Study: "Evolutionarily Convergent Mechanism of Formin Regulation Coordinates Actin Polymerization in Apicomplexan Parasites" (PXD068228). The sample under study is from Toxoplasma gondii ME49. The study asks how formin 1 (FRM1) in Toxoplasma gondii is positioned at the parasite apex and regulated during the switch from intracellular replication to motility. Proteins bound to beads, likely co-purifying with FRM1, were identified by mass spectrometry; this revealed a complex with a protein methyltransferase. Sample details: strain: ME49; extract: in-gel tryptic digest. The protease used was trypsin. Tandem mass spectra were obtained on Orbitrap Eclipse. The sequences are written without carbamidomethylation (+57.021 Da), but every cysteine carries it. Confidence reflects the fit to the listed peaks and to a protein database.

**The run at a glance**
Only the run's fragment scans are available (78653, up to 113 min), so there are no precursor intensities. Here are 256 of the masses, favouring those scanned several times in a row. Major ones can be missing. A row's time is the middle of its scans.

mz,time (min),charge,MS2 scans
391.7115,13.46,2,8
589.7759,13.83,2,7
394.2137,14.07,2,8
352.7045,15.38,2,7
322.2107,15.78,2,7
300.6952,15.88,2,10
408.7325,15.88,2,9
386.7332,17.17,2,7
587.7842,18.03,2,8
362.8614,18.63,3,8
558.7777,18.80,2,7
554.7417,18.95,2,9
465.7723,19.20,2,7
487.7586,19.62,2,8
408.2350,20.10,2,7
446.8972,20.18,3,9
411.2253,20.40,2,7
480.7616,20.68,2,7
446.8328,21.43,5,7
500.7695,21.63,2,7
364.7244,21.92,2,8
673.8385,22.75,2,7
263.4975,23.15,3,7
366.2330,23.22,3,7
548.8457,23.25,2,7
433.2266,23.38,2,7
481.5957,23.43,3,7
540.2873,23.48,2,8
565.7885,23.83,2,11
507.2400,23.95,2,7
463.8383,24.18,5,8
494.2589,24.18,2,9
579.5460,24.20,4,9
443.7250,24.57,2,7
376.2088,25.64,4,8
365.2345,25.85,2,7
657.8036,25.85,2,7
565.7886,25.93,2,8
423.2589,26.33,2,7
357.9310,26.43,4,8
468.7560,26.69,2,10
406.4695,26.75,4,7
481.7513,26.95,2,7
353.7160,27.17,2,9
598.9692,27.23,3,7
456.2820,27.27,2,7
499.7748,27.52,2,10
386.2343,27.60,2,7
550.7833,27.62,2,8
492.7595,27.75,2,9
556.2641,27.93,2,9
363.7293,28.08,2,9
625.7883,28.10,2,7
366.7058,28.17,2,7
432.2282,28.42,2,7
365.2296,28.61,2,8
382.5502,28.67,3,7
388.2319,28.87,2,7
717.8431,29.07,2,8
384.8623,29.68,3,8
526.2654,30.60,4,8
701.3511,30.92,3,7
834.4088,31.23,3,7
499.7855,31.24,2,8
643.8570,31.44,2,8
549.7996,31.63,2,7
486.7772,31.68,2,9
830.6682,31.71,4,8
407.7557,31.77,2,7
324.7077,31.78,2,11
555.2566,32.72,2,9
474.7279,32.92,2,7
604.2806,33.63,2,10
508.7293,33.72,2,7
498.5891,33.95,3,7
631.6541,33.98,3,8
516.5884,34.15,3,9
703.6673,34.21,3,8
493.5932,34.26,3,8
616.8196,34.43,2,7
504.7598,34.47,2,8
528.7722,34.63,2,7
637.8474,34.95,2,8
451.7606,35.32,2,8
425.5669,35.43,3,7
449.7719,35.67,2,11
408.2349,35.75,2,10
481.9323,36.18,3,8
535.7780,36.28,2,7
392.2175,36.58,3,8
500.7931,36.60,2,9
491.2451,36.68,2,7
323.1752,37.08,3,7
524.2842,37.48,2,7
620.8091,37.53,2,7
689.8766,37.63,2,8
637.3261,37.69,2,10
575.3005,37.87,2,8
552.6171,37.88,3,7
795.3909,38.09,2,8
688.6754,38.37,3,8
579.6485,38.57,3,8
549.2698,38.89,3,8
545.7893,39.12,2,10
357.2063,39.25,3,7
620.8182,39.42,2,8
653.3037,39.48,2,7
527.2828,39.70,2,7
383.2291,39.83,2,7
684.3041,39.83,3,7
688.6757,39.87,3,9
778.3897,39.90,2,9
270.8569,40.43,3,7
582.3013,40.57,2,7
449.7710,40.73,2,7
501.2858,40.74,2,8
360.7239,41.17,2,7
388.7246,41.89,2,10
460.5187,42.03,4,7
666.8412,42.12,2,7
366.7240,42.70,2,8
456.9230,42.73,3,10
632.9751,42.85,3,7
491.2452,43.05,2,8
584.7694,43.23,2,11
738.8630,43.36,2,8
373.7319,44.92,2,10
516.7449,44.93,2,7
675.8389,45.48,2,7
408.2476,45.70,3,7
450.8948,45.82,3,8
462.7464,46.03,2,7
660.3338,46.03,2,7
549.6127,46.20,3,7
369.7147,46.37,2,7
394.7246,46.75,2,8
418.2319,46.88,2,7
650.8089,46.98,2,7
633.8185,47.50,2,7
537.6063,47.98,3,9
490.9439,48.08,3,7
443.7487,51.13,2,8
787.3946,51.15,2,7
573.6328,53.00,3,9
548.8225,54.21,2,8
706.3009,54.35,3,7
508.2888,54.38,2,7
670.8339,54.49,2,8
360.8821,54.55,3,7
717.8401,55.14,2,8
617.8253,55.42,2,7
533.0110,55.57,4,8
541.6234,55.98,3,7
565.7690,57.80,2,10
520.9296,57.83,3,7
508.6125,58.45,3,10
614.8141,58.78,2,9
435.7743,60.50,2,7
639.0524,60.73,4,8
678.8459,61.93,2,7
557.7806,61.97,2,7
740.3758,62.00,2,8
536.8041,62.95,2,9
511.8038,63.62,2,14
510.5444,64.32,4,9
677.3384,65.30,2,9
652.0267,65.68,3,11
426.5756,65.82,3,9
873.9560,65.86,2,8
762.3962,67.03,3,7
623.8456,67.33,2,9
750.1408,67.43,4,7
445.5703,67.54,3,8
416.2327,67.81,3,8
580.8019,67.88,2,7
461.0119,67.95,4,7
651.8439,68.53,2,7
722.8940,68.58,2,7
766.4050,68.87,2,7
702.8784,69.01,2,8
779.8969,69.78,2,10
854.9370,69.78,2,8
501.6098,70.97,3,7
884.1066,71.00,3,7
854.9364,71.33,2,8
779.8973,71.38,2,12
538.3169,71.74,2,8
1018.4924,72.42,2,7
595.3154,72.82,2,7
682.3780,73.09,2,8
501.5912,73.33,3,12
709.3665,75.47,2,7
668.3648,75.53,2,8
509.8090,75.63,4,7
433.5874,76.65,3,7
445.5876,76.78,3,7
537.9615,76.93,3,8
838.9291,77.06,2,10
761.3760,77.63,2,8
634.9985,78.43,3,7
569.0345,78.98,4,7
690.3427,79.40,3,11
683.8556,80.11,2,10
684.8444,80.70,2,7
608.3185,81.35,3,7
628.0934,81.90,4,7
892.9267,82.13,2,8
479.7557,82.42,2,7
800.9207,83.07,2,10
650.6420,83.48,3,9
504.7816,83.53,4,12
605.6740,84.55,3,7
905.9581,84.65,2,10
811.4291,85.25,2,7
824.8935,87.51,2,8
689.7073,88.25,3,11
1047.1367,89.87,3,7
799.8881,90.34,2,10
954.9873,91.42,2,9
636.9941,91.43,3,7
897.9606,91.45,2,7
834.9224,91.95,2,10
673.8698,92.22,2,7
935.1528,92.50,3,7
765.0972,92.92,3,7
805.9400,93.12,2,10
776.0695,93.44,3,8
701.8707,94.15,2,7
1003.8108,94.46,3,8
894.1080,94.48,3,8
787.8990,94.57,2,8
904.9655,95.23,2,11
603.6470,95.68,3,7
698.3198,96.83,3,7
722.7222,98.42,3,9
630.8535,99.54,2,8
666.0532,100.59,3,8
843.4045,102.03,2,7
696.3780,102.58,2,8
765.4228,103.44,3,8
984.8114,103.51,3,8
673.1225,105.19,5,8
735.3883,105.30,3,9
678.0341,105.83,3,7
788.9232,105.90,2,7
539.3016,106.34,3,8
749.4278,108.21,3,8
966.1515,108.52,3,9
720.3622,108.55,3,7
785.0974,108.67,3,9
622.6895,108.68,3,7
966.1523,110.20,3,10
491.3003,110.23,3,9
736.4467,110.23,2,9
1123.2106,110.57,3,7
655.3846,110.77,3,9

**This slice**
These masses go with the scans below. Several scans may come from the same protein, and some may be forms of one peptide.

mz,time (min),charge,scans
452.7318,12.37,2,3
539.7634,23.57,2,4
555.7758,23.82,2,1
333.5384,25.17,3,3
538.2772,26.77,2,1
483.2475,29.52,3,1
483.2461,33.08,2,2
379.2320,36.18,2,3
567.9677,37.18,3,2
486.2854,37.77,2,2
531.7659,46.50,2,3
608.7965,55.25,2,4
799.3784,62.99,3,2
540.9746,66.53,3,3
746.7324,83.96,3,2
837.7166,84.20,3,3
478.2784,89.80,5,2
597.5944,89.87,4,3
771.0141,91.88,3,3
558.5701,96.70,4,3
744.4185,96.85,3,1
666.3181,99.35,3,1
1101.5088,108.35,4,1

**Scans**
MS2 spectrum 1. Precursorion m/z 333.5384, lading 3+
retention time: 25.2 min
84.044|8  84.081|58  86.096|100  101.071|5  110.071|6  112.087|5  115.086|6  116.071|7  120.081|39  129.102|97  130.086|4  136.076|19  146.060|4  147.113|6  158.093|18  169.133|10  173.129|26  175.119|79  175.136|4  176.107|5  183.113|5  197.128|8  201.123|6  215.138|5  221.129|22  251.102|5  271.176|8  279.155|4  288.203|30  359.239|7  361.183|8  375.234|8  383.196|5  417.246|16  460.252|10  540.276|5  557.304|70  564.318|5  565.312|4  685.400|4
What each peak is: 84.081: immonium K-NH3, 86.096: immonium L/I, 112.087: immonium R-NH3, 158.093: y(1)-NH3, 169.133: internal-PV-CO, 173.129: a(2), 175.119: y(1), 183.113: b(2)-H2O, 197.128: internal-PV, 201.123: b(2), 279.155: y(5)^2, 361.183: y(3), 460.252: y(4), 540.276: y(5)-NH3, 557.304: y(5), 685.400: y(6)
Ranked matches:
- LSLKPVADR | almost certain, 99%
Source protein: Phosphoglycerate kinase (PGKII, S8FB50)

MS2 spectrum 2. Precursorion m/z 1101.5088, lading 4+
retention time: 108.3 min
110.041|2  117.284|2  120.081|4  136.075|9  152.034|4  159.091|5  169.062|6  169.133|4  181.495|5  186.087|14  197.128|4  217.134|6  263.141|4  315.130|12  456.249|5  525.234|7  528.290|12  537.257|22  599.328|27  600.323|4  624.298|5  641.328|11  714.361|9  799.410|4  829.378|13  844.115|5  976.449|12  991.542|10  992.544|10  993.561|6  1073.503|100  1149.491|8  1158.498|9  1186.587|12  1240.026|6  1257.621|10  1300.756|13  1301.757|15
What each peak is: 120.081: immonium F, 136.075: immonium Y, 159.091: immonium W, 169.062: b(2)-NH3, 186.087: b(2), 263.141: internal-VY, 315.130: b(3), 456.249: internal-ELNV, 525.234: b(5)-NH3, 528.290: y(5), 537.257: y(10)^2, 599.328: y(6), 624.298: b(6)-NH3, 641.328: b(6), 714.361: y(7), 829.378: y(8), 976.449: y(9), 1073.503: y(10), 1186.587: y(11), 1257.621: y(12)
Ranked matches:
- GQELNVVYLSADADSSDAEKHFSDMSWYALPFDDAPGQAR | highly likely, 90%
Source protein: Apicoplast-associated thioredoxin family protein Atrx1 (TGME49_312110, S8EUK3)

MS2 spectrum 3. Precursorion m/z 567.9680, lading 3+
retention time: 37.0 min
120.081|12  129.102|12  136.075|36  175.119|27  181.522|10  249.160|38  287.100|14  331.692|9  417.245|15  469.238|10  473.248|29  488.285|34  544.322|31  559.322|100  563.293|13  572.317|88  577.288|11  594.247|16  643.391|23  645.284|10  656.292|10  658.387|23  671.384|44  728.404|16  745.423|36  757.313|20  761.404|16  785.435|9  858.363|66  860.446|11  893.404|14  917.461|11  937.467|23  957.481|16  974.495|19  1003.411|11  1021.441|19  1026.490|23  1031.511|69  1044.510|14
What each peak is: 175.119: y(1), 287.100: internal-GGGD, 417.245: y(3), 473.248: b(5), 488.285: y(4), 544.322: a(6), 559.322: y(5), 563.293: b(13)-H2O^2, 572.317: b(6), 643.391: a(7), 658.387: y(6), 671.384: b(7), 728.404: b(8), 745.423: y(7), 785.435: b(9), 860.446: y(8), 917.461: y(9), 957.481: b(11), 974.495: y(10), 1026.490: b(12)-H2O, 1031.511: y(11), 1044.510: b(12)
Ranked matches:
- RGGTTVVGGGDSVAAIER | almost certain, 99%
Source protein: Phosphoglycerate kinase (PGKII, S8FB50)

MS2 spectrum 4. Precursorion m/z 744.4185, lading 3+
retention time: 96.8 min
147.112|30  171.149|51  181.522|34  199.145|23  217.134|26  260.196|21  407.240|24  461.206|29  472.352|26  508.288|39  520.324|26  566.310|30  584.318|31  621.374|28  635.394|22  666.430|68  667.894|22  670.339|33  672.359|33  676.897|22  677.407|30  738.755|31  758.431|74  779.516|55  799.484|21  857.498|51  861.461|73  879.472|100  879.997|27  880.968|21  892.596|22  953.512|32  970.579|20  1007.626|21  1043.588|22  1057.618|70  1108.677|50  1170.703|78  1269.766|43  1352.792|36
What each peak is: 147.112: y(1), 260.196: y(2), 407.240: internal-LGHV, 461.206: internal-PFTD, 472.352: y(4), 566.310: b(5)-H2O, 584.318: b(5), 666.430: y(6), 667.894: y(12)-H2O^2, 670.339: b(12)^2, 676.897: y(12)^2, 738.755: prec-NH3^3, 779.516: y(7), 861.461: b(8)-H2O, 879.472: b(8), 892.596: y(8), 1007.626: y(9), 1108.677: y(10), 1352.792: y(12)
Ranked matches:
- EGLQRPPTPFTDLLGHVLLK | highly likely, 90%
Source protein: Apicoplast-associated thioredoxin family protein Atrx1 (TGME49_312110, S8EUK3)
Probably mixed in: VVQM(ox)CSQIVLSLVHIYAVR [z=3] - 199.145: b(2), 508.288: y(4), 621.374: y(5), 758.431: y(6), 857.498: y(7), 970.579: y(8), 1057.618: y(9), 1170.703: y(10), 1269.766: y(11)

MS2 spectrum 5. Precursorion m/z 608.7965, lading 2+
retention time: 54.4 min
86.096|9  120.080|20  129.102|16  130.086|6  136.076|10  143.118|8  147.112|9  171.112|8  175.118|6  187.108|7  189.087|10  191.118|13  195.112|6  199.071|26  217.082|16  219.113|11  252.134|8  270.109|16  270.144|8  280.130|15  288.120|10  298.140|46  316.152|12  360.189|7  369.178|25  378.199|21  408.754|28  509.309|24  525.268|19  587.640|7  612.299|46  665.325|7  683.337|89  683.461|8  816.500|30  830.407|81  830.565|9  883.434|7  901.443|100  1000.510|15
What each peak is: 120.080: immonium F, 129.102: y(1)-H2O, 130.086: y(1)-NH3, 143.118: internal-VA-CO, 147.112: y(1), 171.112: internal-VA, 187.108: internal-SV, 189.087: a(2), 191.118: internal-AF-CO, 199.071: b(2)-H2O, 217.082: b(2), 219.113: internal-AF, 298.140: b(3)-H2O, 316.152: b(3), 360.189: y(4)-H2O, 369.178: b(4)-H2O, 378.199: y(4), 525.268: y(5), 612.299: y(6), 665.325: y(7)-H2O, 683.337: y(7), 830.407: y(8), 883.434: y(9)-H2O, 901.443: y(9), 1000.510: y(10)
Ranked matches:
- ESVAFASFGSSK | almost certain, 99%
Source protein: Apicoplast-associated thioredoxin family protein Atrx1 (TGME49_312110, S8EUK3)

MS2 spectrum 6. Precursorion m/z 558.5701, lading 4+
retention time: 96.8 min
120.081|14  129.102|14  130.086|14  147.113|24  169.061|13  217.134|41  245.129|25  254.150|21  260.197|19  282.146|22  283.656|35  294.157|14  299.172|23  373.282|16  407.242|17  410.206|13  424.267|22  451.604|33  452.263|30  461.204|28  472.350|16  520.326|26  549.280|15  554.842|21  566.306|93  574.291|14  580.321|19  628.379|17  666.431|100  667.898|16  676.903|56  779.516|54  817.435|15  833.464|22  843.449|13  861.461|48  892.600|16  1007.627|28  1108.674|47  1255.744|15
Same neutral mass as scan 4, in a different charge state and at about the same time. Shared peaks include scan 4's y(2), y(4), y(6), y(7), y(8), y(9), y(10) and y(12)^2.
What each peak is: 120.081: immonium F, 129.102: y(1)-H2O, 130.086: y(1)-NH3, 147.113: y(1), 169.061: b(2)-H2O, 217.134: internal-PF-CO, 245.129: internal-PF, 260.197: y(2), 282.146: b(3)-H2O, 283.656: b(5)-H2O^2, 294.157: internal-GHV, 299.172: internal-GLQ, 373.282: y(3), 407.242: internal-LGHV, 410.206: b(4)-H2O, 451.604: y(12)^3, 452.263: internal-RPPT, 461.204: internal-PFTD, 472.350: y(4), 554.842: y(10)^2, 566.306: b(5)-H2O, 574.291: internal-PFTDL, 628.379: y(11)^2, 666.431: y(6), 667.898: y(12)-H2O^2, 676.903: y(12)^2, 779.516: y(7), 861.461: b(8)-H2O, 892.600: y(8), 1007.627: y(9), 1108.674: y(10), 1255.744: y(11)
Ranked matches:
- EGLQRPPTPFTDLLGHVLLK | almost certain, 99%
Source protein: Apicoplast-associated thioredoxin family protein Atrx1 (TGME49_312110, S8EUK3)

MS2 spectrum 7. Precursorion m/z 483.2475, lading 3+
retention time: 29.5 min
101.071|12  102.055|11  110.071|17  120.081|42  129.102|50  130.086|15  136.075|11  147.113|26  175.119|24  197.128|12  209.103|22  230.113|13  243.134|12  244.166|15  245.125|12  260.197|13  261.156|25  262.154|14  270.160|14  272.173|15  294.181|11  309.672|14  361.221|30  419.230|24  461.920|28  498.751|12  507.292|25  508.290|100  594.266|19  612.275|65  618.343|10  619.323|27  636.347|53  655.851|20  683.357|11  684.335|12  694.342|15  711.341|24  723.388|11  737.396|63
What each peak is: 101.071: immonium Q, 110.071: immonium H, 120.081: immonium F, 175.119: y(1), 209.103: b(2), 230.113: internal-TQ, 245.125: y(2)-NH3, 262.154: y(2), 309.672: y(5)-H2O^2, 361.221: y(3), 508.290: y(4), 594.266: b(7)-H2O, 612.275: b(7), 618.343: y(5)-H2O, 619.323: y(5)-NH3, 636.347: y(5), 711.341: b(8), 737.396: y(6)
Ranked matches:
- AHSSTAGVTQFVSR | almost certain, 99%
Source protein: Phosphoglycerate kinase (PGKII, S8FB50)

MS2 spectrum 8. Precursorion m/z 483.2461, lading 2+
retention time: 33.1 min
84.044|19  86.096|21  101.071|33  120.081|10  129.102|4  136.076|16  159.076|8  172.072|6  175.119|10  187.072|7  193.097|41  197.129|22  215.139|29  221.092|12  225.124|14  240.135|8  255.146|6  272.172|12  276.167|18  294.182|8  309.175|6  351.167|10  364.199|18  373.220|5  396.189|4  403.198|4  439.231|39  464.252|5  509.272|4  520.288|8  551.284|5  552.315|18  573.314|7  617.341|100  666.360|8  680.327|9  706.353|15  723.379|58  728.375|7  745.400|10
What each peak is: 84.044: immonium Q-NH3, 101.071: immonium Q, 120.081: immonium F, 136.076: immonium Y, 175.119: y(1), 193.097: a(2), 221.092: b(2), 255.146: y(2)-NH3, 272.172: y(2), 309.175: y(5)^2, 364.199: y(6)-H2O^2, 373.220: y(3), 520.288: y(4), 617.341: y(5), 728.375: y(6)-NH3, 745.400: y(6)
Ranked matches:
- GYQPFTPR | almost certain, 99%
Source protein: Apicoplast-associated thioredoxin family protein Atrx1 (TGME49_312110, S8EUK3)

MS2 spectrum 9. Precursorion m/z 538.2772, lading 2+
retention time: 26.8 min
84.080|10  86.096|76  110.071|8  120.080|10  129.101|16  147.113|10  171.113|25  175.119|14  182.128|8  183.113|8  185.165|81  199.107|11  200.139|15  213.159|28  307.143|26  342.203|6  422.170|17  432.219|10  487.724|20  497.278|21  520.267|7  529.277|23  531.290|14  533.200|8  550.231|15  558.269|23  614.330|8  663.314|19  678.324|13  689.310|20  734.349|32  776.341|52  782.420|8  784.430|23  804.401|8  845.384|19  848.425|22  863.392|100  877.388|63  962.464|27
What each peak is: 84.080: immonium K-NH3, 86.096: immonium L/I, 129.101: y(1)-H2O, 147.113: y(1), 185.165: a(2), 213.159: b(2), 307.143: y(2), 342.203: b(3), 422.170: y(3), 533.200: y(4)-NH3, 550.231: y(4), 663.314: y(5), 734.349: y(6), 845.384: y(7)-H2O, 863.392: y(7), 962.464: y(8)
Ranked matches:
- IVEALQDCK | almost certain, 99%
Source protein: Phosphoglycerate kinase (PGKII, S8FB50)

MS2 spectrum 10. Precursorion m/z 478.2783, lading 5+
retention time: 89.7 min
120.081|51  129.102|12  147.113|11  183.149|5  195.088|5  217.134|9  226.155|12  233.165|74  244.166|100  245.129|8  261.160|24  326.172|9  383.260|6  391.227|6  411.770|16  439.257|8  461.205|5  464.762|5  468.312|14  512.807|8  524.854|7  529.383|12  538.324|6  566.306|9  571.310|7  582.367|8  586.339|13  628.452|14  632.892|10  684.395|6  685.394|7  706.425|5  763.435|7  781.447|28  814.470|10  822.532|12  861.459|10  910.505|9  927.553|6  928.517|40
Against scan 6, the neutral mass is about 156.10 Da heavier. Moved by the same mass, divided by the ion's charge: scan 6's y(3) to 529.383 (y(4) here), y(4) to 628.452 (y(5) here), y(6) to 822.532 (y(7) here), y(10)^2 to 632.892 (y(11)^2 here), y(11)^2 to 706.425 (y(12)^2 here).
What each peak is: 120.081: immonium F, 383.260: y(6)^2, 411.770: y(7)^2, 461.205: internal-PFTD, 468.312: y(8)^2, 524.854: y(9)^2, 529.383: y(4), 566.306: b(5)-H2O, 582.367: y(10)^2, 628.452: y(5), 632.892: y(11)^2, 706.425: y(12)^2, 822.532: y(7), 861.459: b(8)-H2O
Ranked matches:
- EGLQRPPTPFTDLLGHVLLKR | highly likely, 90%
Source protein: Apicoplast-associated thioredoxin family protein Atrx1 (TGME49_312110, S8EUK3)

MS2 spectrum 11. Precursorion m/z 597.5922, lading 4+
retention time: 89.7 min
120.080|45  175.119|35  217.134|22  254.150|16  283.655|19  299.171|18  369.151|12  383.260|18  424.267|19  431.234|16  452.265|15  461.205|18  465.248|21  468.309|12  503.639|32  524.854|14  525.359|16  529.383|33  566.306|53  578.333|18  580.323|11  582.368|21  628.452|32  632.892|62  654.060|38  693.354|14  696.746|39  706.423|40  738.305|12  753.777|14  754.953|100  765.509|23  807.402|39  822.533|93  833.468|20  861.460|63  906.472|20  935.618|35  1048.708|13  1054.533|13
The same neutral mass as scan 10, in a different charge state and at about the same time. Shared peaks include that scan's y(5), y(6)^2, y(7), y(8)^2, y(9)^2, y(10)^2, y(11)^2 and y(12)^2.
What each peak is: 120.080: immonium F, 175.119: y(1), 283.655: b(5)-H2O^2, 299.171: internal-GLQ, 383.260: y(6)^2, 431.234: b(8)-H2O^2, 452.265: internal-RPPT, 461.205: internal-PFTD, 468.309: y(8)^2, 503.639: y(13)^3, 524.854: y(9)^2, 525.359: y(9)^2 isotope, 529.383: y(4), 566.306: b(5)-H2O, 582.368: y(10)^2, 628.452: y(5), 632.892: y(11)^2, 654.060: y(17)^3, 696.746: y(18)^3, 706.423: y(12)^2, 754.953: y(13)^2, 765.509: y(6), 822.533: y(7), 861.460: b(8)-H2O, 935.618: y(8), 1048.708: y(9)
Ranked matches:
- EGLQRPPTPFTDLLGHVLLKR | almost certain, 99%
Source protein: Apicoplast-associated thioredoxin family protein Atrx1 (TGME49_312110, S8EUK3)

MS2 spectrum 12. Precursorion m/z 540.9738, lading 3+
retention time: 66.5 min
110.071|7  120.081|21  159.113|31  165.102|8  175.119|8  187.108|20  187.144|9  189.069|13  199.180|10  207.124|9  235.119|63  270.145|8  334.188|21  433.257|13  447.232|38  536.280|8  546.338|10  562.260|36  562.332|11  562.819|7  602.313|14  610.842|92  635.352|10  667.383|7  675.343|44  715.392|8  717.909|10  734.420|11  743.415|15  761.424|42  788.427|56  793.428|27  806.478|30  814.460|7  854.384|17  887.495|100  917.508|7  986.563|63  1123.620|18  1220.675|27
What each peak is: 110.071: immonium H, 159.113: a(2), 175.119: y(1), 187.108: b(2), 207.124: internal-PH-CO, 235.119: internal-PH, 270.145: b(3)-H2O, 334.188: internal-PHV, 433.257: internal-PHVV, 447.232: y(4), 546.338: internal-PHVVL, 562.260: y(5), 610.842: y(11)^2, 635.352: b(6), 667.383: y(12)^2, 675.343: y(6), 715.392: b(14)-NH3^2, 717.909: y(13)^2, 734.420: b(7), 761.424: y(14)^2, 788.427: y(7), 887.495: y(8), 986.563: y(9), 1123.620: y(10), 1220.675: y(11)
Ranked matches:
- VSTLPHVVLLDSNAR | almost certain, 99%
Source protein: Apicoplast-associated thioredoxin family protein Atrx1 (TGME49_312110, S8EUK3)

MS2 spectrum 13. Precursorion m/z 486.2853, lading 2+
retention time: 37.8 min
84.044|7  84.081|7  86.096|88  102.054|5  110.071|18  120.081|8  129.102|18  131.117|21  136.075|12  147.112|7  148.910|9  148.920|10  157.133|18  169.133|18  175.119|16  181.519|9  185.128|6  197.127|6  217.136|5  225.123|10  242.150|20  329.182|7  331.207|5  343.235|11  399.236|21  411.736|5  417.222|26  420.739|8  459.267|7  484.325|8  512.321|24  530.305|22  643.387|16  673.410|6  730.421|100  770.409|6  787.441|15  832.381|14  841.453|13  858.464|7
What each peak is: 84.044: immonium Q-NH3, 86.096: immonium L/I, 175.119: y(1), 225.123: b(2)-NH3, 242.150: b(2), 329.182: b(3), 417.222: y(4), 420.739: y(8)-H2O^2, 530.305: y(5), 643.387: y(6), 730.421: y(7), 841.453: y(8)-NH3
Ranked matches:
- LQSLLGNAR | almost certain, 99%
Source protein: Phosphoglycerate kinase (PGKII, S8FB50)

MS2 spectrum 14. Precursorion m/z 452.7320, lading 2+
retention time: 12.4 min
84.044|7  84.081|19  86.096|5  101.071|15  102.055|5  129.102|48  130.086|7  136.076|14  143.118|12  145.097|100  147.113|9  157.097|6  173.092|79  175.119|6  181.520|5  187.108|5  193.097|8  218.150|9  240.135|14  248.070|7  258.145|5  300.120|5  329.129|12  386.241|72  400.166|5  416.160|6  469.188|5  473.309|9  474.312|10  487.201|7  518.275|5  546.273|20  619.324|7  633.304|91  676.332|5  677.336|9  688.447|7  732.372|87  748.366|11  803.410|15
What each peak is: 84.081: immonium K-NH3, 129.102: y(1)-H2O, 130.086: y(1)-NH3, 145.097: a(2), 147.113: y(1), 173.092: b(2), 187.108: internal-VS, 218.150: y(2), 240.135: internal-PAA, 248.070: internal-SC, 258.145: internal-AVS, 329.129: internal-CPA, 386.241: y(4), 400.166: internal-CPAA, 416.160: internal-SCPA, 546.273: y(5), 633.304: y(6), 732.372: y(7), 803.410: y(8)
Ranked matches:
- TAVSCPAAK | almost certain, 99%
Source protein: Apicoplast-associated thioredoxin family protein Atrx1 (TGME49_312110, S8EUK3)

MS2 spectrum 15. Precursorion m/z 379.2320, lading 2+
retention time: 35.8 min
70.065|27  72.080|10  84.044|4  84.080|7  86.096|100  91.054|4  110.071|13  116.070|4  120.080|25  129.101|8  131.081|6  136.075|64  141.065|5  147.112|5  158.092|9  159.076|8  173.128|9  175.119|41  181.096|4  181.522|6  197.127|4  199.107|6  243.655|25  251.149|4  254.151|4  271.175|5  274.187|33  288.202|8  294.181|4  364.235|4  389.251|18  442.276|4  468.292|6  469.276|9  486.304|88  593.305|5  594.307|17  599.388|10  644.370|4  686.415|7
What each peak is: 70.065: immonium P, 86.096: immonium L/I, 131.081: a(2), 141.065: b(2)-H2O, 158.092: y(1)-NH3, 159.076: b(2), 175.119: y(1), 181.096: internal-PT-H2O, 199.107: internal-PT, 243.655: y(4)^2, 254.151: b(3)-H2O, 271.175: y(2)-NH3, 288.202: y(2), 389.251: y(3), 468.292: y(4)-H2O, 469.276: y(4)-NH3, 486.304: y(4), 599.388: y(5), 686.415: y(6)
Ranked matches:
- ASLPTLR | almost certain, 99%
Source protein: Phosphoglycerate kinase (PGKII, S8FB50)

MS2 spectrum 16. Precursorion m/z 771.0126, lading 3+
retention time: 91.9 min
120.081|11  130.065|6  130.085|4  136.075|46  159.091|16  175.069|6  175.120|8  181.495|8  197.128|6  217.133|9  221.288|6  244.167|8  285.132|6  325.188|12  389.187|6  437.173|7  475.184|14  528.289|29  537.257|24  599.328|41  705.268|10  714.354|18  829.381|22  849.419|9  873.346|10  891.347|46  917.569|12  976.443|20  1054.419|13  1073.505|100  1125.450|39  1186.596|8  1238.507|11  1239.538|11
Relative to scan 2, this peptide measures about 2091.99 Da lighter. Shared peaks include scan 2's y(5), y(6), y(7), y(8), y(9), y(10), y(10)^2 and y(11).
What each peak is: 120.081: immonium F, 136.075: immonium Y, 159.091: immonium W, 175.120: y(1), 285.132: b(2), 437.173: b(7)-H2O^2, 475.184: internal-PFDD, 528.289: y(5), 537.257: y(10)^2, 599.328: y(6), 705.268: b(6), 714.354: y(7), 829.381: y(8), 873.346: b(7)-H2O, 891.347: b(7), 976.443: y(9), 1054.419: b(8), 1073.505: y(10), 1125.450: b(9), 1186.596: y(11)
Ranked matches:
- HFSDMSWYALPFDDAPGQAR | almost certain, 99%
Source protein: Apicoplast-associated thioredoxin family protein Atrx1 (TGME49_312110, S8EUK3)

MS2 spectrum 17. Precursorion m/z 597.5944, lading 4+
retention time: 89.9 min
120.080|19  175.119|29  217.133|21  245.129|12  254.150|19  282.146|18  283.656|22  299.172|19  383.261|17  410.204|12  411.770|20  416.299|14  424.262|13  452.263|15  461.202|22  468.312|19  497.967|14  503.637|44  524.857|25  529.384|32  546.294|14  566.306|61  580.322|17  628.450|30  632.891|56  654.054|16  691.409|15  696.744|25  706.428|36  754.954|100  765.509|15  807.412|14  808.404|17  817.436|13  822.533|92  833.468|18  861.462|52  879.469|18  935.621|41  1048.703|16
Same neutral mass as scan 10, in a different charge state and at about the same time. Recurring here: that scan's y(5), y(6)^2, y(7), y(7)^2, y(8)^2, y(9)^2, y(11)^2 and y(12)^2.
What each peak is: 120.080: immonium F, 175.119: y(1), 217.133: internal-PF-CO, 245.129: internal-PF, 282.146: b(3)-H2O, 283.656: b(5)-H2O^2, 299.172: internal-GLQ, 383.261: y(6)^2, 410.204: b(4)-H2O, 411.770: y(7)^2, 416.299: y(3), 452.263: internal-RPPT, 461.202: internal-PFTD, 468.312: y(8)^2, 503.637: y(13)^3, 524.857: y(9)^2, 529.384: y(4), 566.306: b(5)-H2O, 628.450: y(5), 632.891: y(11)^2, 654.054: y(17)^3, 696.744: y(18)^3, 706.428: y(12)^2, 754.954: y(13)^2, 765.509: y(6), 822.533: y(7), 861.462: b(8)-H2O, 879.469: b(8), 935.621: y(8), 1048.703: y(9)
Ranked matches:
- EGLQRPPTPFTDLLGHVLLKR | almost certain, 99%
Source protein: Apicoplast-associated thioredoxin family protein Atrx1 (TGME49_312110, S8EUK3)

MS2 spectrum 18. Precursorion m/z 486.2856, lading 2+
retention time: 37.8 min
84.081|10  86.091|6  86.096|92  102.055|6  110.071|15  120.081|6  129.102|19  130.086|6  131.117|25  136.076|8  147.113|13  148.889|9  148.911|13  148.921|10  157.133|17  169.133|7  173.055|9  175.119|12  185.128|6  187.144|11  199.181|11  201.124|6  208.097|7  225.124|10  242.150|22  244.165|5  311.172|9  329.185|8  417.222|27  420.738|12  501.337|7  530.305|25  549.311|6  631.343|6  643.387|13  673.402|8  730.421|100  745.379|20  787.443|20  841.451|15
The same precursor as scan 13 and at about the same time. Shared peaks include that scan's b(2), b(3), y(1), y(4), y(5), y(6) and y(7).
What each peak is: 86.096: immonium L/I, 175.119: y(1), 201.124: internal-SL, 225.124: b(2)-NH3, 242.150: b(2), 311.172: b(3)-H2O, 329.185: b(3), 417.222: y(4), 420.738: y(8)-H2O^2, 530.305: y(5), 643.387: y(6), 730.421: y(7), 841.451: y(8)-NH3
Ranked matches:
- LQSLLGNAR | almost certain, 99%
Source protein: Phosphoglycerate kinase (PGKII, S8FB50)

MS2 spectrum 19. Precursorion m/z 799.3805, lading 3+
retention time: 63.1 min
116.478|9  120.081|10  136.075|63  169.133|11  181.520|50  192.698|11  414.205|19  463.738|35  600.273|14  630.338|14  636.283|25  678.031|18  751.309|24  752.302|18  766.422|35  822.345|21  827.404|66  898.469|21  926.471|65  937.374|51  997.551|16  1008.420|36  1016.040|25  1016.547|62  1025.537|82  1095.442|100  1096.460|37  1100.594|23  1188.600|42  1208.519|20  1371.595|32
What each peak is: 136.075: immonium Y, 414.205: b(7)^2, 463.738: b(8)^2, 600.273: b(5), 636.283: y(6), 751.309: y(7), 822.345: y(8), 827.404: b(7), 898.469: a(8), 926.471: b(8), 937.374: y(9), 1008.420: y(10), 1025.537: b(9), 1095.442: y(11), 1188.600: b(10), 1208.519: y(12), 1371.595: y(13)
Ranked matches:
- ERGQELNVVYLSADADSSDAEK | almost certain, 99%
Source protein: Apicoplast-associated thioredoxin family protein Atrx1 (TGME49_312110, S8EUK3)

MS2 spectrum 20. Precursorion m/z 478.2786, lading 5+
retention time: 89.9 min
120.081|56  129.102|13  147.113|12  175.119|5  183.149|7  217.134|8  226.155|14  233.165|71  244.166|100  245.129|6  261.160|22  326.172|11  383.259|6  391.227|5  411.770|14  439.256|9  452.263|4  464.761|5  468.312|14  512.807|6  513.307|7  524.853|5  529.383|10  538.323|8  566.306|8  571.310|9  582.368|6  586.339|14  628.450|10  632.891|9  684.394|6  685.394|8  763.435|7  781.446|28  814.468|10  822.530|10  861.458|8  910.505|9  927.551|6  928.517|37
The same precursor as scan 10 and at about the same time. Shared peaks include that scan's y(5), y(6)^2, y(7), y(7)^2, y(8)^2, y(9)^2, y(10)^2 and y(11)^2.
What each peak is: 120.081: immonium F, 175.119: y(1), 383.259: y(6)^2, 411.770: y(7)^2, 452.263: internal-RPPT, 468.312: y(8)^2, 524.853: y(9)^2, 529.383: y(4), 566.306: b(5)-H2O, 582.368: y(10)^2, 628.450: y(5), 632.891: y(11)^2, 822.530: y(7), 861.458: b(8)-H2O
Ranked matches:
- EGLQRPPTPFTDLLGHVLLKR | highly likely, 90%
Source protein: Apicoplast-associated thioredoxin family protein Atrx1 (TGME49_312110, S8EUK3)

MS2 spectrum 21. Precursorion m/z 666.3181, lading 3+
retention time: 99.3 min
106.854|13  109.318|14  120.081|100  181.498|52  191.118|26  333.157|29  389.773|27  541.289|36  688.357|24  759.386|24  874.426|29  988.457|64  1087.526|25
What each peak is: 120.081: immonium F, 191.118: a(2), 333.157: b(3), 541.289: y(5), 688.357: y(6), 759.386: y(7), 874.426: y(8), 988.457: y(9), 1087.526: y(10)
Ranked matches:
- FANLADMFVNDAFGTAHR | highly likely, 90%
Source protein: Phosphoglycerate kinase (PGKII, S8FB50)

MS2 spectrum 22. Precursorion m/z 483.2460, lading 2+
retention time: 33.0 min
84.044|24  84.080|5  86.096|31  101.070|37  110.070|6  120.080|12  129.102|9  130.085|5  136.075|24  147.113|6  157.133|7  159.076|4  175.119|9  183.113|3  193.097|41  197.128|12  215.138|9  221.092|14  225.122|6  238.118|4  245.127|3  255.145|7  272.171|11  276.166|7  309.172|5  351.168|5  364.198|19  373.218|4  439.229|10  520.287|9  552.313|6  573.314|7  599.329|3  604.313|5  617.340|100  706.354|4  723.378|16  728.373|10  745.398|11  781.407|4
The same precursor as scan 8 and at about the same time. The peaks in common include scan 8's b(2), y(1), y(2), y(3), y(4), y(5), y(5)^2 and y(6).
What each peak is: 84.044: immonium Q-NH3, 101.070: immonium Q, 120.080: immonium F, 136.075: immonium Y, 175.119: y(1), 193.097: a(2), 221.092: b(2), 245.127: internal-PF, 255.145: y(2)-NH3, 272.171: y(2), 309.172: y(5)^2, 364.198: y(6)-H2O^2, 373.218: y(3), 520.287: y(4), 599.329: y(5)-H2O, 617.340: y(5), 728.373: y(6)-NH3, 745.398: y(6)
Ranked matches:
- GYQPFTPR | almost certain, 99%
Source protein: Apicoplast-associated thioredoxin family protein Atrx1 (TGME49_312110, S8EUK3)

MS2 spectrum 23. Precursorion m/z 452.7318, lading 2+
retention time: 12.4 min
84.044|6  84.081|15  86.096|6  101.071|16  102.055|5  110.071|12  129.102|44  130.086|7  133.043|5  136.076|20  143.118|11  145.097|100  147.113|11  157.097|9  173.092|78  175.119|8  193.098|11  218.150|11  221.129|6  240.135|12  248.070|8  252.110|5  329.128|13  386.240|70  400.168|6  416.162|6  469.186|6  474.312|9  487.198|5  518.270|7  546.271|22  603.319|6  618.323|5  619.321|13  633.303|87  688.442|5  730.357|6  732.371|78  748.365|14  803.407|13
Same precursor as scan 14 and at about the same time. The peaks in common include that scan's b(2), y(1), y(2), y(4), y(5), y(6), y(7) and y(8).
What each peak is: 84.081: immonium K-NH3, 129.102: y(1)-H2O, 130.086: y(1)-NH3, 133.043: immonium C(cam), 145.097: a(2), 147.113: y(1), 173.092: b(2), 218.150: y(2), 240.135: internal-PAA, 248.070: internal-SC, 329.128: internal-CPA, 386.240: y(4), 400.168: internal-CPAA, 416.162: internal-SCPA, 546.271: y(5), 633.303: y(6), 732.371: y(7), 803.407: y(8)
Ranked matches:
- TAVSCPAAK | almost certain, 99%
Source protein: Apicoplast-associated thioredoxin family protein Atrx1 (TGME49_312110, S8EUK3)

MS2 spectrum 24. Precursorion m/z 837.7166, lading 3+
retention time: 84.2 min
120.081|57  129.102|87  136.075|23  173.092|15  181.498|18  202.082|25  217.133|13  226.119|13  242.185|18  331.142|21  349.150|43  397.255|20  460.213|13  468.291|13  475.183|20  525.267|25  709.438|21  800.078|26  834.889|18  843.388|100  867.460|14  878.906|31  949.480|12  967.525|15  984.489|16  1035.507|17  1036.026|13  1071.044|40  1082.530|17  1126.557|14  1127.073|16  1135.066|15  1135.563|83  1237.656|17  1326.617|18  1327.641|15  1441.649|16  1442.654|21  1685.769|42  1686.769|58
What each peak is: 120.081: immonium F, 129.102: y(1)-H2O, 136.075: immonium Y, 173.092: internal-AT, 202.082: b(2), 242.185: y(2)-H2O, 331.142: b(3)-H2O, 349.150: b(3), 397.255: y(3), 468.291: y(4), 475.183: internal-PFDD, 709.438: y(7), 843.388: y(15)^2, 878.906: y(16)^2, 967.525: y(9), 1326.617: y(12), 1441.649: y(13), 1442.654: y(13) isotope, 1685.769: y(15), 1686.769: y(15) isotope
Ranked matches:
- NSFATAYAPFDDEDEEGALAHLK | almost certain, 99%
Source protein: Apicoplast-associated thioredoxin family protein Atrx1 (TGME49_312110, S8EUK3)

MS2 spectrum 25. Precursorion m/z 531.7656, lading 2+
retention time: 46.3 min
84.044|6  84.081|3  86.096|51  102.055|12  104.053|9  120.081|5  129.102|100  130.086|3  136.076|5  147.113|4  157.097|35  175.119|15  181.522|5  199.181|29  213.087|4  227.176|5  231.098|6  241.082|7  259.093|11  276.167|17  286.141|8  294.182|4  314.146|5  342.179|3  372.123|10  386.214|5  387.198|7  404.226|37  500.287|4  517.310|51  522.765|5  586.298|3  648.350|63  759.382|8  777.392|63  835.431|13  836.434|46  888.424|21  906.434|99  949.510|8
What each peak is: 84.044: immonium E-H2O, 86.096: immonium L/I, 102.055: immonium E, 104.053: immonium M, 129.102: a(2), 157.097: b(2), 175.119: y(1), 231.098: internal-EE-CO, 241.082: internal-EE-H2O, 259.093: internal-EE, 276.167: y(2), 286.141: b(3), 386.214: y(3)-H2O, 387.198: y(3)-NH3, 404.226: y(3), 500.287: y(4)-NH3, 517.310: y(4), 522.765: prec-H2O^2, 648.350: y(5), 759.382: y(6)-H2O, 777.392: y(6), 906.434: y(7)
Ranked matches:
- GVEEMLQTR | almost certain, 99%
Source protein: Apicoplast-associated thioredoxin family protein Atrx1 (TGME49_312110, S8EUK3)

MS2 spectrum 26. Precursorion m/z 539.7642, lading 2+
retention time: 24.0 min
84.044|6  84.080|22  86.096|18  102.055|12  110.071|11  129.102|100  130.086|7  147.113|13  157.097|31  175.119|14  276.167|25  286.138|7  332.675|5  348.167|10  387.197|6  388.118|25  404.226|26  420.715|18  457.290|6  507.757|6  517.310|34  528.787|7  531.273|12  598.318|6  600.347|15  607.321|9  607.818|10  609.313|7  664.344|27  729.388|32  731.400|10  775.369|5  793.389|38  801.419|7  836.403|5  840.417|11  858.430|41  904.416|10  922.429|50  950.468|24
Relative to scan 25, this peptide measures about 16.00 Da heavier. Recurring here: scan 25's b(2), b(3), y(1), y(2), y(3) and y(4). Shifted by that mass: scan 25's y(5) to 664.344, y(6) to 793.389, y(7) to 922.429.
What each peak is: 84.044: immonium E-H2O, 86.096: immonium L/I, 102.055: immonium E, 129.102: a(2), 157.097: b(2), 175.119: y(1), 276.167: y(2), 286.138: b(3), 332.675: y(5)^2, 387.197: y(3)-NH3, 404.226: y(3), 517.310: y(4), 600.347: y(5)-CH4SO, 664.344: y(5), 729.388: y(6)-CH4SO, 775.369: y(6)-H2O, 793.389: y(6), 858.430: y(7)-CH4SO, 904.416: b(8), 922.429: y(7)
Ranked matches:
- GVEEM(ox)LQTR | almost certain, 99%
Source protein: Apicoplast-associated thioredoxin family protein Atrx1 (TGME49_312110, S8EUK3)

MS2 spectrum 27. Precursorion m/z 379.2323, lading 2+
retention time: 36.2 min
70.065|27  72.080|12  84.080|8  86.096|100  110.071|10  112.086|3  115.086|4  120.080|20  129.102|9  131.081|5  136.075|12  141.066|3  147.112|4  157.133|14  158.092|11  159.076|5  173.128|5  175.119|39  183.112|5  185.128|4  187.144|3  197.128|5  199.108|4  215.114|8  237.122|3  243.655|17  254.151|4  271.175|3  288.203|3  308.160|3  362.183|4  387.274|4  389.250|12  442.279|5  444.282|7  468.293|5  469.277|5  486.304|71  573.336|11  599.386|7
Same precursor as scan 15 and at about the same time. Shared peaks include that scan's b(2), y(1), y(2), y(3), y(4), y(4)^2 and y(5).
What each peak is: 70.065: immonium P, 86.096: immonium L/I, 112.086: immonium R-NH3, 131.081: a(2), 141.066: b(2)-H2O, 158.092: y(1)-NH3, 159.076: b(2), 175.119: y(1), 199.108: internal-PT, 243.655: y(4)^2, 254.151: b(3)-H2O, 271.175: y(2)-NH3, 288.203: y(2), 389.250: y(3), 468.293: y(4)-H2O, 469.277: y(4)-NH3, 486.304: y(4), 599.386: y(5)
Ranked matches:
- ASLPTLR | almost certain, 99%
Source protein: Phosphoglycerate kinase (PGKII, S8FB50)

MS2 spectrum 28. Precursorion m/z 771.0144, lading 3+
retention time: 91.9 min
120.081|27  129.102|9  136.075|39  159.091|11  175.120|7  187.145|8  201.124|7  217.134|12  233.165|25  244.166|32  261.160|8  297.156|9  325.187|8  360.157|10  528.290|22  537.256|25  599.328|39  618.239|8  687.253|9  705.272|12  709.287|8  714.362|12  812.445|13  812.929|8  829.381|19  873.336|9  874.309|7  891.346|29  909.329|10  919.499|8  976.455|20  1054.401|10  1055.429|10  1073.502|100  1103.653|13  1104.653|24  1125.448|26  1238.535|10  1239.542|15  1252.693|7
The same precursor as scan 16 and at about the same time. The peaks in common include scan 16's y(1), y(5), y(6), y(7), y(8), y(9), y(10) and y(10)^2.
What each peak is: 120.081: immonium F, 136.075: immonium Y, 159.091: immonium W, 175.120: y(1), 360.157: internal-PFD, 528.290: y(5), 537.256: y(10)^2, 599.328: y(6), 618.239: b(5), 687.253: b(6)-H2O, 705.272: b(6), 714.362: y(7), 829.381: y(8), 873.336: b(7)-H2O, 891.346: b(7), 976.455: y(9), 1054.401: b(8), 1073.502: y(10), 1125.448: b(9), 1238.535: b(10)
Ranked matches:
- HFSDMSWYALPFDDAPGQAR | almost certain, 99%
Source protein: Apicoplast-associated thioredoxin family protein Atrx1 (TGME49_312110, S8EUK3)

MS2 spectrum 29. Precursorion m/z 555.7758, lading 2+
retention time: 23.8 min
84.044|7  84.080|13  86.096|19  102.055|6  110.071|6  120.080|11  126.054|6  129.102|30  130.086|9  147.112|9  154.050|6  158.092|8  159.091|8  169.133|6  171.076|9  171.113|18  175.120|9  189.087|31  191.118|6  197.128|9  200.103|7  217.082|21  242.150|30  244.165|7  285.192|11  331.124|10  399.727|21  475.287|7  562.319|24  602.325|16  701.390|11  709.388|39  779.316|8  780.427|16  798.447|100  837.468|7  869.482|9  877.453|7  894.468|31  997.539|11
What each peak is: 84.044: immonium E-H2O, 84.080: immonium K-NH3, 102.055: immonium E, 120.080: immonium F, 129.102: y(1)-H2O, 130.086: y(1)-NH3, 147.112: y(1), 189.087: a(2), 217.082: b(2), 331.124: b(3), 475.287: y(5), 562.319: y(6), 709.388: y(7), 780.427: y(8), 894.468: y(9)
Ranked matches:
- SENAFSTGAVK | almost certain, 99%
Source protein: Phosphoglycerate kinase (PGKII, S8FB50)

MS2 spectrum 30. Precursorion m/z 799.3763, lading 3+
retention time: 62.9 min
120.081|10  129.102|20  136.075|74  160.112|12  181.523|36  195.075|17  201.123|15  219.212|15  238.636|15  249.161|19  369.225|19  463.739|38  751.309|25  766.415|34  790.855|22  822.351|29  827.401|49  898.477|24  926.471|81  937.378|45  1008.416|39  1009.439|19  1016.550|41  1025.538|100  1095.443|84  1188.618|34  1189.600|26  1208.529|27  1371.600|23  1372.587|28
The same precursor as scan 19 and at about the same time. The peaks in common include that scan's b(9), y(7), y(8), y(9), y(10), y(11), y(12) and y(13).
What each peak is: 129.102: y(1)-H2O, 136.075: immonium Y, 201.123: internal-LS, 463.739: b(8)^2, 751.309: y(7), 822.351: y(8), 827.401: b(7), 898.477: a(8), 926.471: b(8), 937.378: y(9), 1008.416: y(10), 1025.538: b(9), 1095.443: y(11), 1208.529: y(12), 1371.600: y(13)
Ranked matches:
- ERGQELNVVYLSADADSSDAEK | highly likely, 90%
Source protein: Apicoplast-associated thioredoxin family protein Atrx1 (TGME49_312110, S8EUK3)

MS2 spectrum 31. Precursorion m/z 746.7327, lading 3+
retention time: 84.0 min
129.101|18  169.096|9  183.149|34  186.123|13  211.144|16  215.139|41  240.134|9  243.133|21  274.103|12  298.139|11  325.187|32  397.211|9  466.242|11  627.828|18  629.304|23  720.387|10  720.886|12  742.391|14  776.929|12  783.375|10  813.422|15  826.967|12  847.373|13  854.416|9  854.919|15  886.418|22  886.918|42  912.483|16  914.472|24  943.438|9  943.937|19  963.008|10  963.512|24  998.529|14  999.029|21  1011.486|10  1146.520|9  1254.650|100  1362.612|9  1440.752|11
What each peak is: 186.123: internal-GK, 215.139: a(2), 243.133: b(2), 274.103: internal-TGD, 397.211: b(4)-H2O, 466.242: y(4), 627.828: y(12)^2, 629.304: y(5), 720.387: y(14)^2, 720.886: y(14)^2 isotope, 742.391: y(6), 776.929: y(15)^2, 813.422: y(7), 912.483: y(18)^2, 914.472: y(8), 963.008: y(19)^2, 998.529: y(20)^2, 999.029: y(20)^2 isotope, 1254.650: y(12)
Ranked matches:
- ELATGDVLGKPGSVTALYFSGR | almost certain, 99%
Source protein: Apicoplast-associated thioredoxin family protein Atrx1 (TGME49_312110, S8EUK3)

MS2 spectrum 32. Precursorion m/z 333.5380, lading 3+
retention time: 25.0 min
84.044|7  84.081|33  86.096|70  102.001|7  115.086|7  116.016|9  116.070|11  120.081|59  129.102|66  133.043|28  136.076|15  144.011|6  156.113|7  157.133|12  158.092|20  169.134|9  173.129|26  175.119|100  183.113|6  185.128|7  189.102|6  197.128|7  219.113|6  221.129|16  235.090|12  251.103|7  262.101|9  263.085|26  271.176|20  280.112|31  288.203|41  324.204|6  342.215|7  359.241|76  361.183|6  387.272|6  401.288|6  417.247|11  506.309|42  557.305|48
Same precursor as scan 1 and at about the same time. Recurring here: that scan's y(1), y(3) and y(5).
What each peak is: 84.081: immonium K-NH3, 86.096: immonium L/I, 158.092: y(1)-NH3, 173.129: a(2), 175.119: y(1), 183.113: b(2)-H2O, 361.183: y(3), 557.305: y(5)
Ranked matches:
- LSLKPVADR | highly likely, 90%
Source protein: Phosphoglycerate kinase (PGKII, S8FB50)

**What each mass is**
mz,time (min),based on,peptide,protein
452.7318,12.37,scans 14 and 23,TAVSCPAAK,Apicoplast-associated thioredoxin family protein Atrx1 (S8EUK3)
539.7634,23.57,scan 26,GVEEM(ox)LQTR,Apicoplast-associated thioredoxin family protein Atrx1 (S8EUK3)
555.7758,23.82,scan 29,SENAFSTGAVK,PGKII
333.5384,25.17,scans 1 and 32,LSLKPVADR,PGKII
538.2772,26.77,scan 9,IVEALQDCK,PGKII
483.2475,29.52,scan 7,AHSSTAGVTQFVSR,PGKII
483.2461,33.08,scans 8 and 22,GYQPFTPR,Apicoplast-associated thioredoxin family protein Atrx1 (S8EUK3)
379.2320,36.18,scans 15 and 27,ASLPTLR,PGKII
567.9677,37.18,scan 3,RGGTTVVGGGDSVAAIER,PGKII
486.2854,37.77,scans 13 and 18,LQSLLGNAR,PGKII
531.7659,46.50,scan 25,GVEEMLQTR,Apicoplast-associated thioredoxin family protein Atrx1 (S8EUK3)
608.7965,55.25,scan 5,ESVAFASFGSSK,Apicoplast-associated thioredoxin family protein Atrx1 (S8EUK3)
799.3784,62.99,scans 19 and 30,ERGQELNVVYLSADADSSDAEK,Apicoplast-associated thioredoxin family protein Atrx1 (S8EUK3)
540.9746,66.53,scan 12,VSTLPHVVLLDSNAR,Apicoplast-associated thioredoxin family protein Atrx1 (S8EUK3)
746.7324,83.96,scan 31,ELATGDVLGKPGSVTALYFSGR,Apicoplast-associated thioredoxin family protein Atrx1 (S8EUK3)
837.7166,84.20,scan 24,NSFATAYAPFDDEDEEGALAHLK,Apicoplast-associated thioredoxin family protein Atrx1 (S8EUK3)
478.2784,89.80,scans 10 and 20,EGLQRPPTPFTDLLGHVLLKR,Apicoplast-associated thioredoxin family protein Atrx1 (S8EUK3)
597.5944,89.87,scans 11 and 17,EGLQRPPTPFTDLLGHVLLKR,Apicoplast-associated thioredoxin family protein Atrx1 (S8EUK3)
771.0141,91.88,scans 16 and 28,HFSDMSWYALPFDDAPGQAR,Apicoplast-associated thioredoxin family protein Atrx1 (S8EUK3)
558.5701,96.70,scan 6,EGLQRPPTPFTDLLGHVLLK,Apicoplast-associated thioredoxin family protein Atrx1 (S8EUK3)
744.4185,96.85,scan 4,EGLQRPPTPFTDLLGHVLLK,Apicoplast-associated thioredoxin family protein Atrx1 (S8EUK3)
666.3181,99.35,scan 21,FANLADMFVNDAFGTAHR,PGKII
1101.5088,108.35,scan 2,GQELNVVYLSADADSSDAEKHFSDMSWYALPFDDAPGQAR,Apicoplast-associated thioredoxin family protein Atrx1 (S8EUK3)

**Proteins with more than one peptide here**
- Scans 1, 3, 7, 9, 13, 15, 18, 21, 27, 29 and 32: 8 peptides of Phosphoglycerate kinase (PGKII, S8FB50). These scans cover residues 147-157, 229-235, 262-279, 326-357, 496-504 and 537-554 of its 593 residues.
- Scans 2, 4, 5, 6, 8, 10, 11, 12, 14, 16, 17, 19, 20, 22, 23, 24, 25, 26, 28, 30 and 31: 12 peptides of Apicoplast-associated thioredoxin family protein Atrx1 (TGME49_312110, S8EUK3). These scans cover residues 266-300, 305-313, 342-362, 373-411, 421-462 and 472-486 of its 790 residues.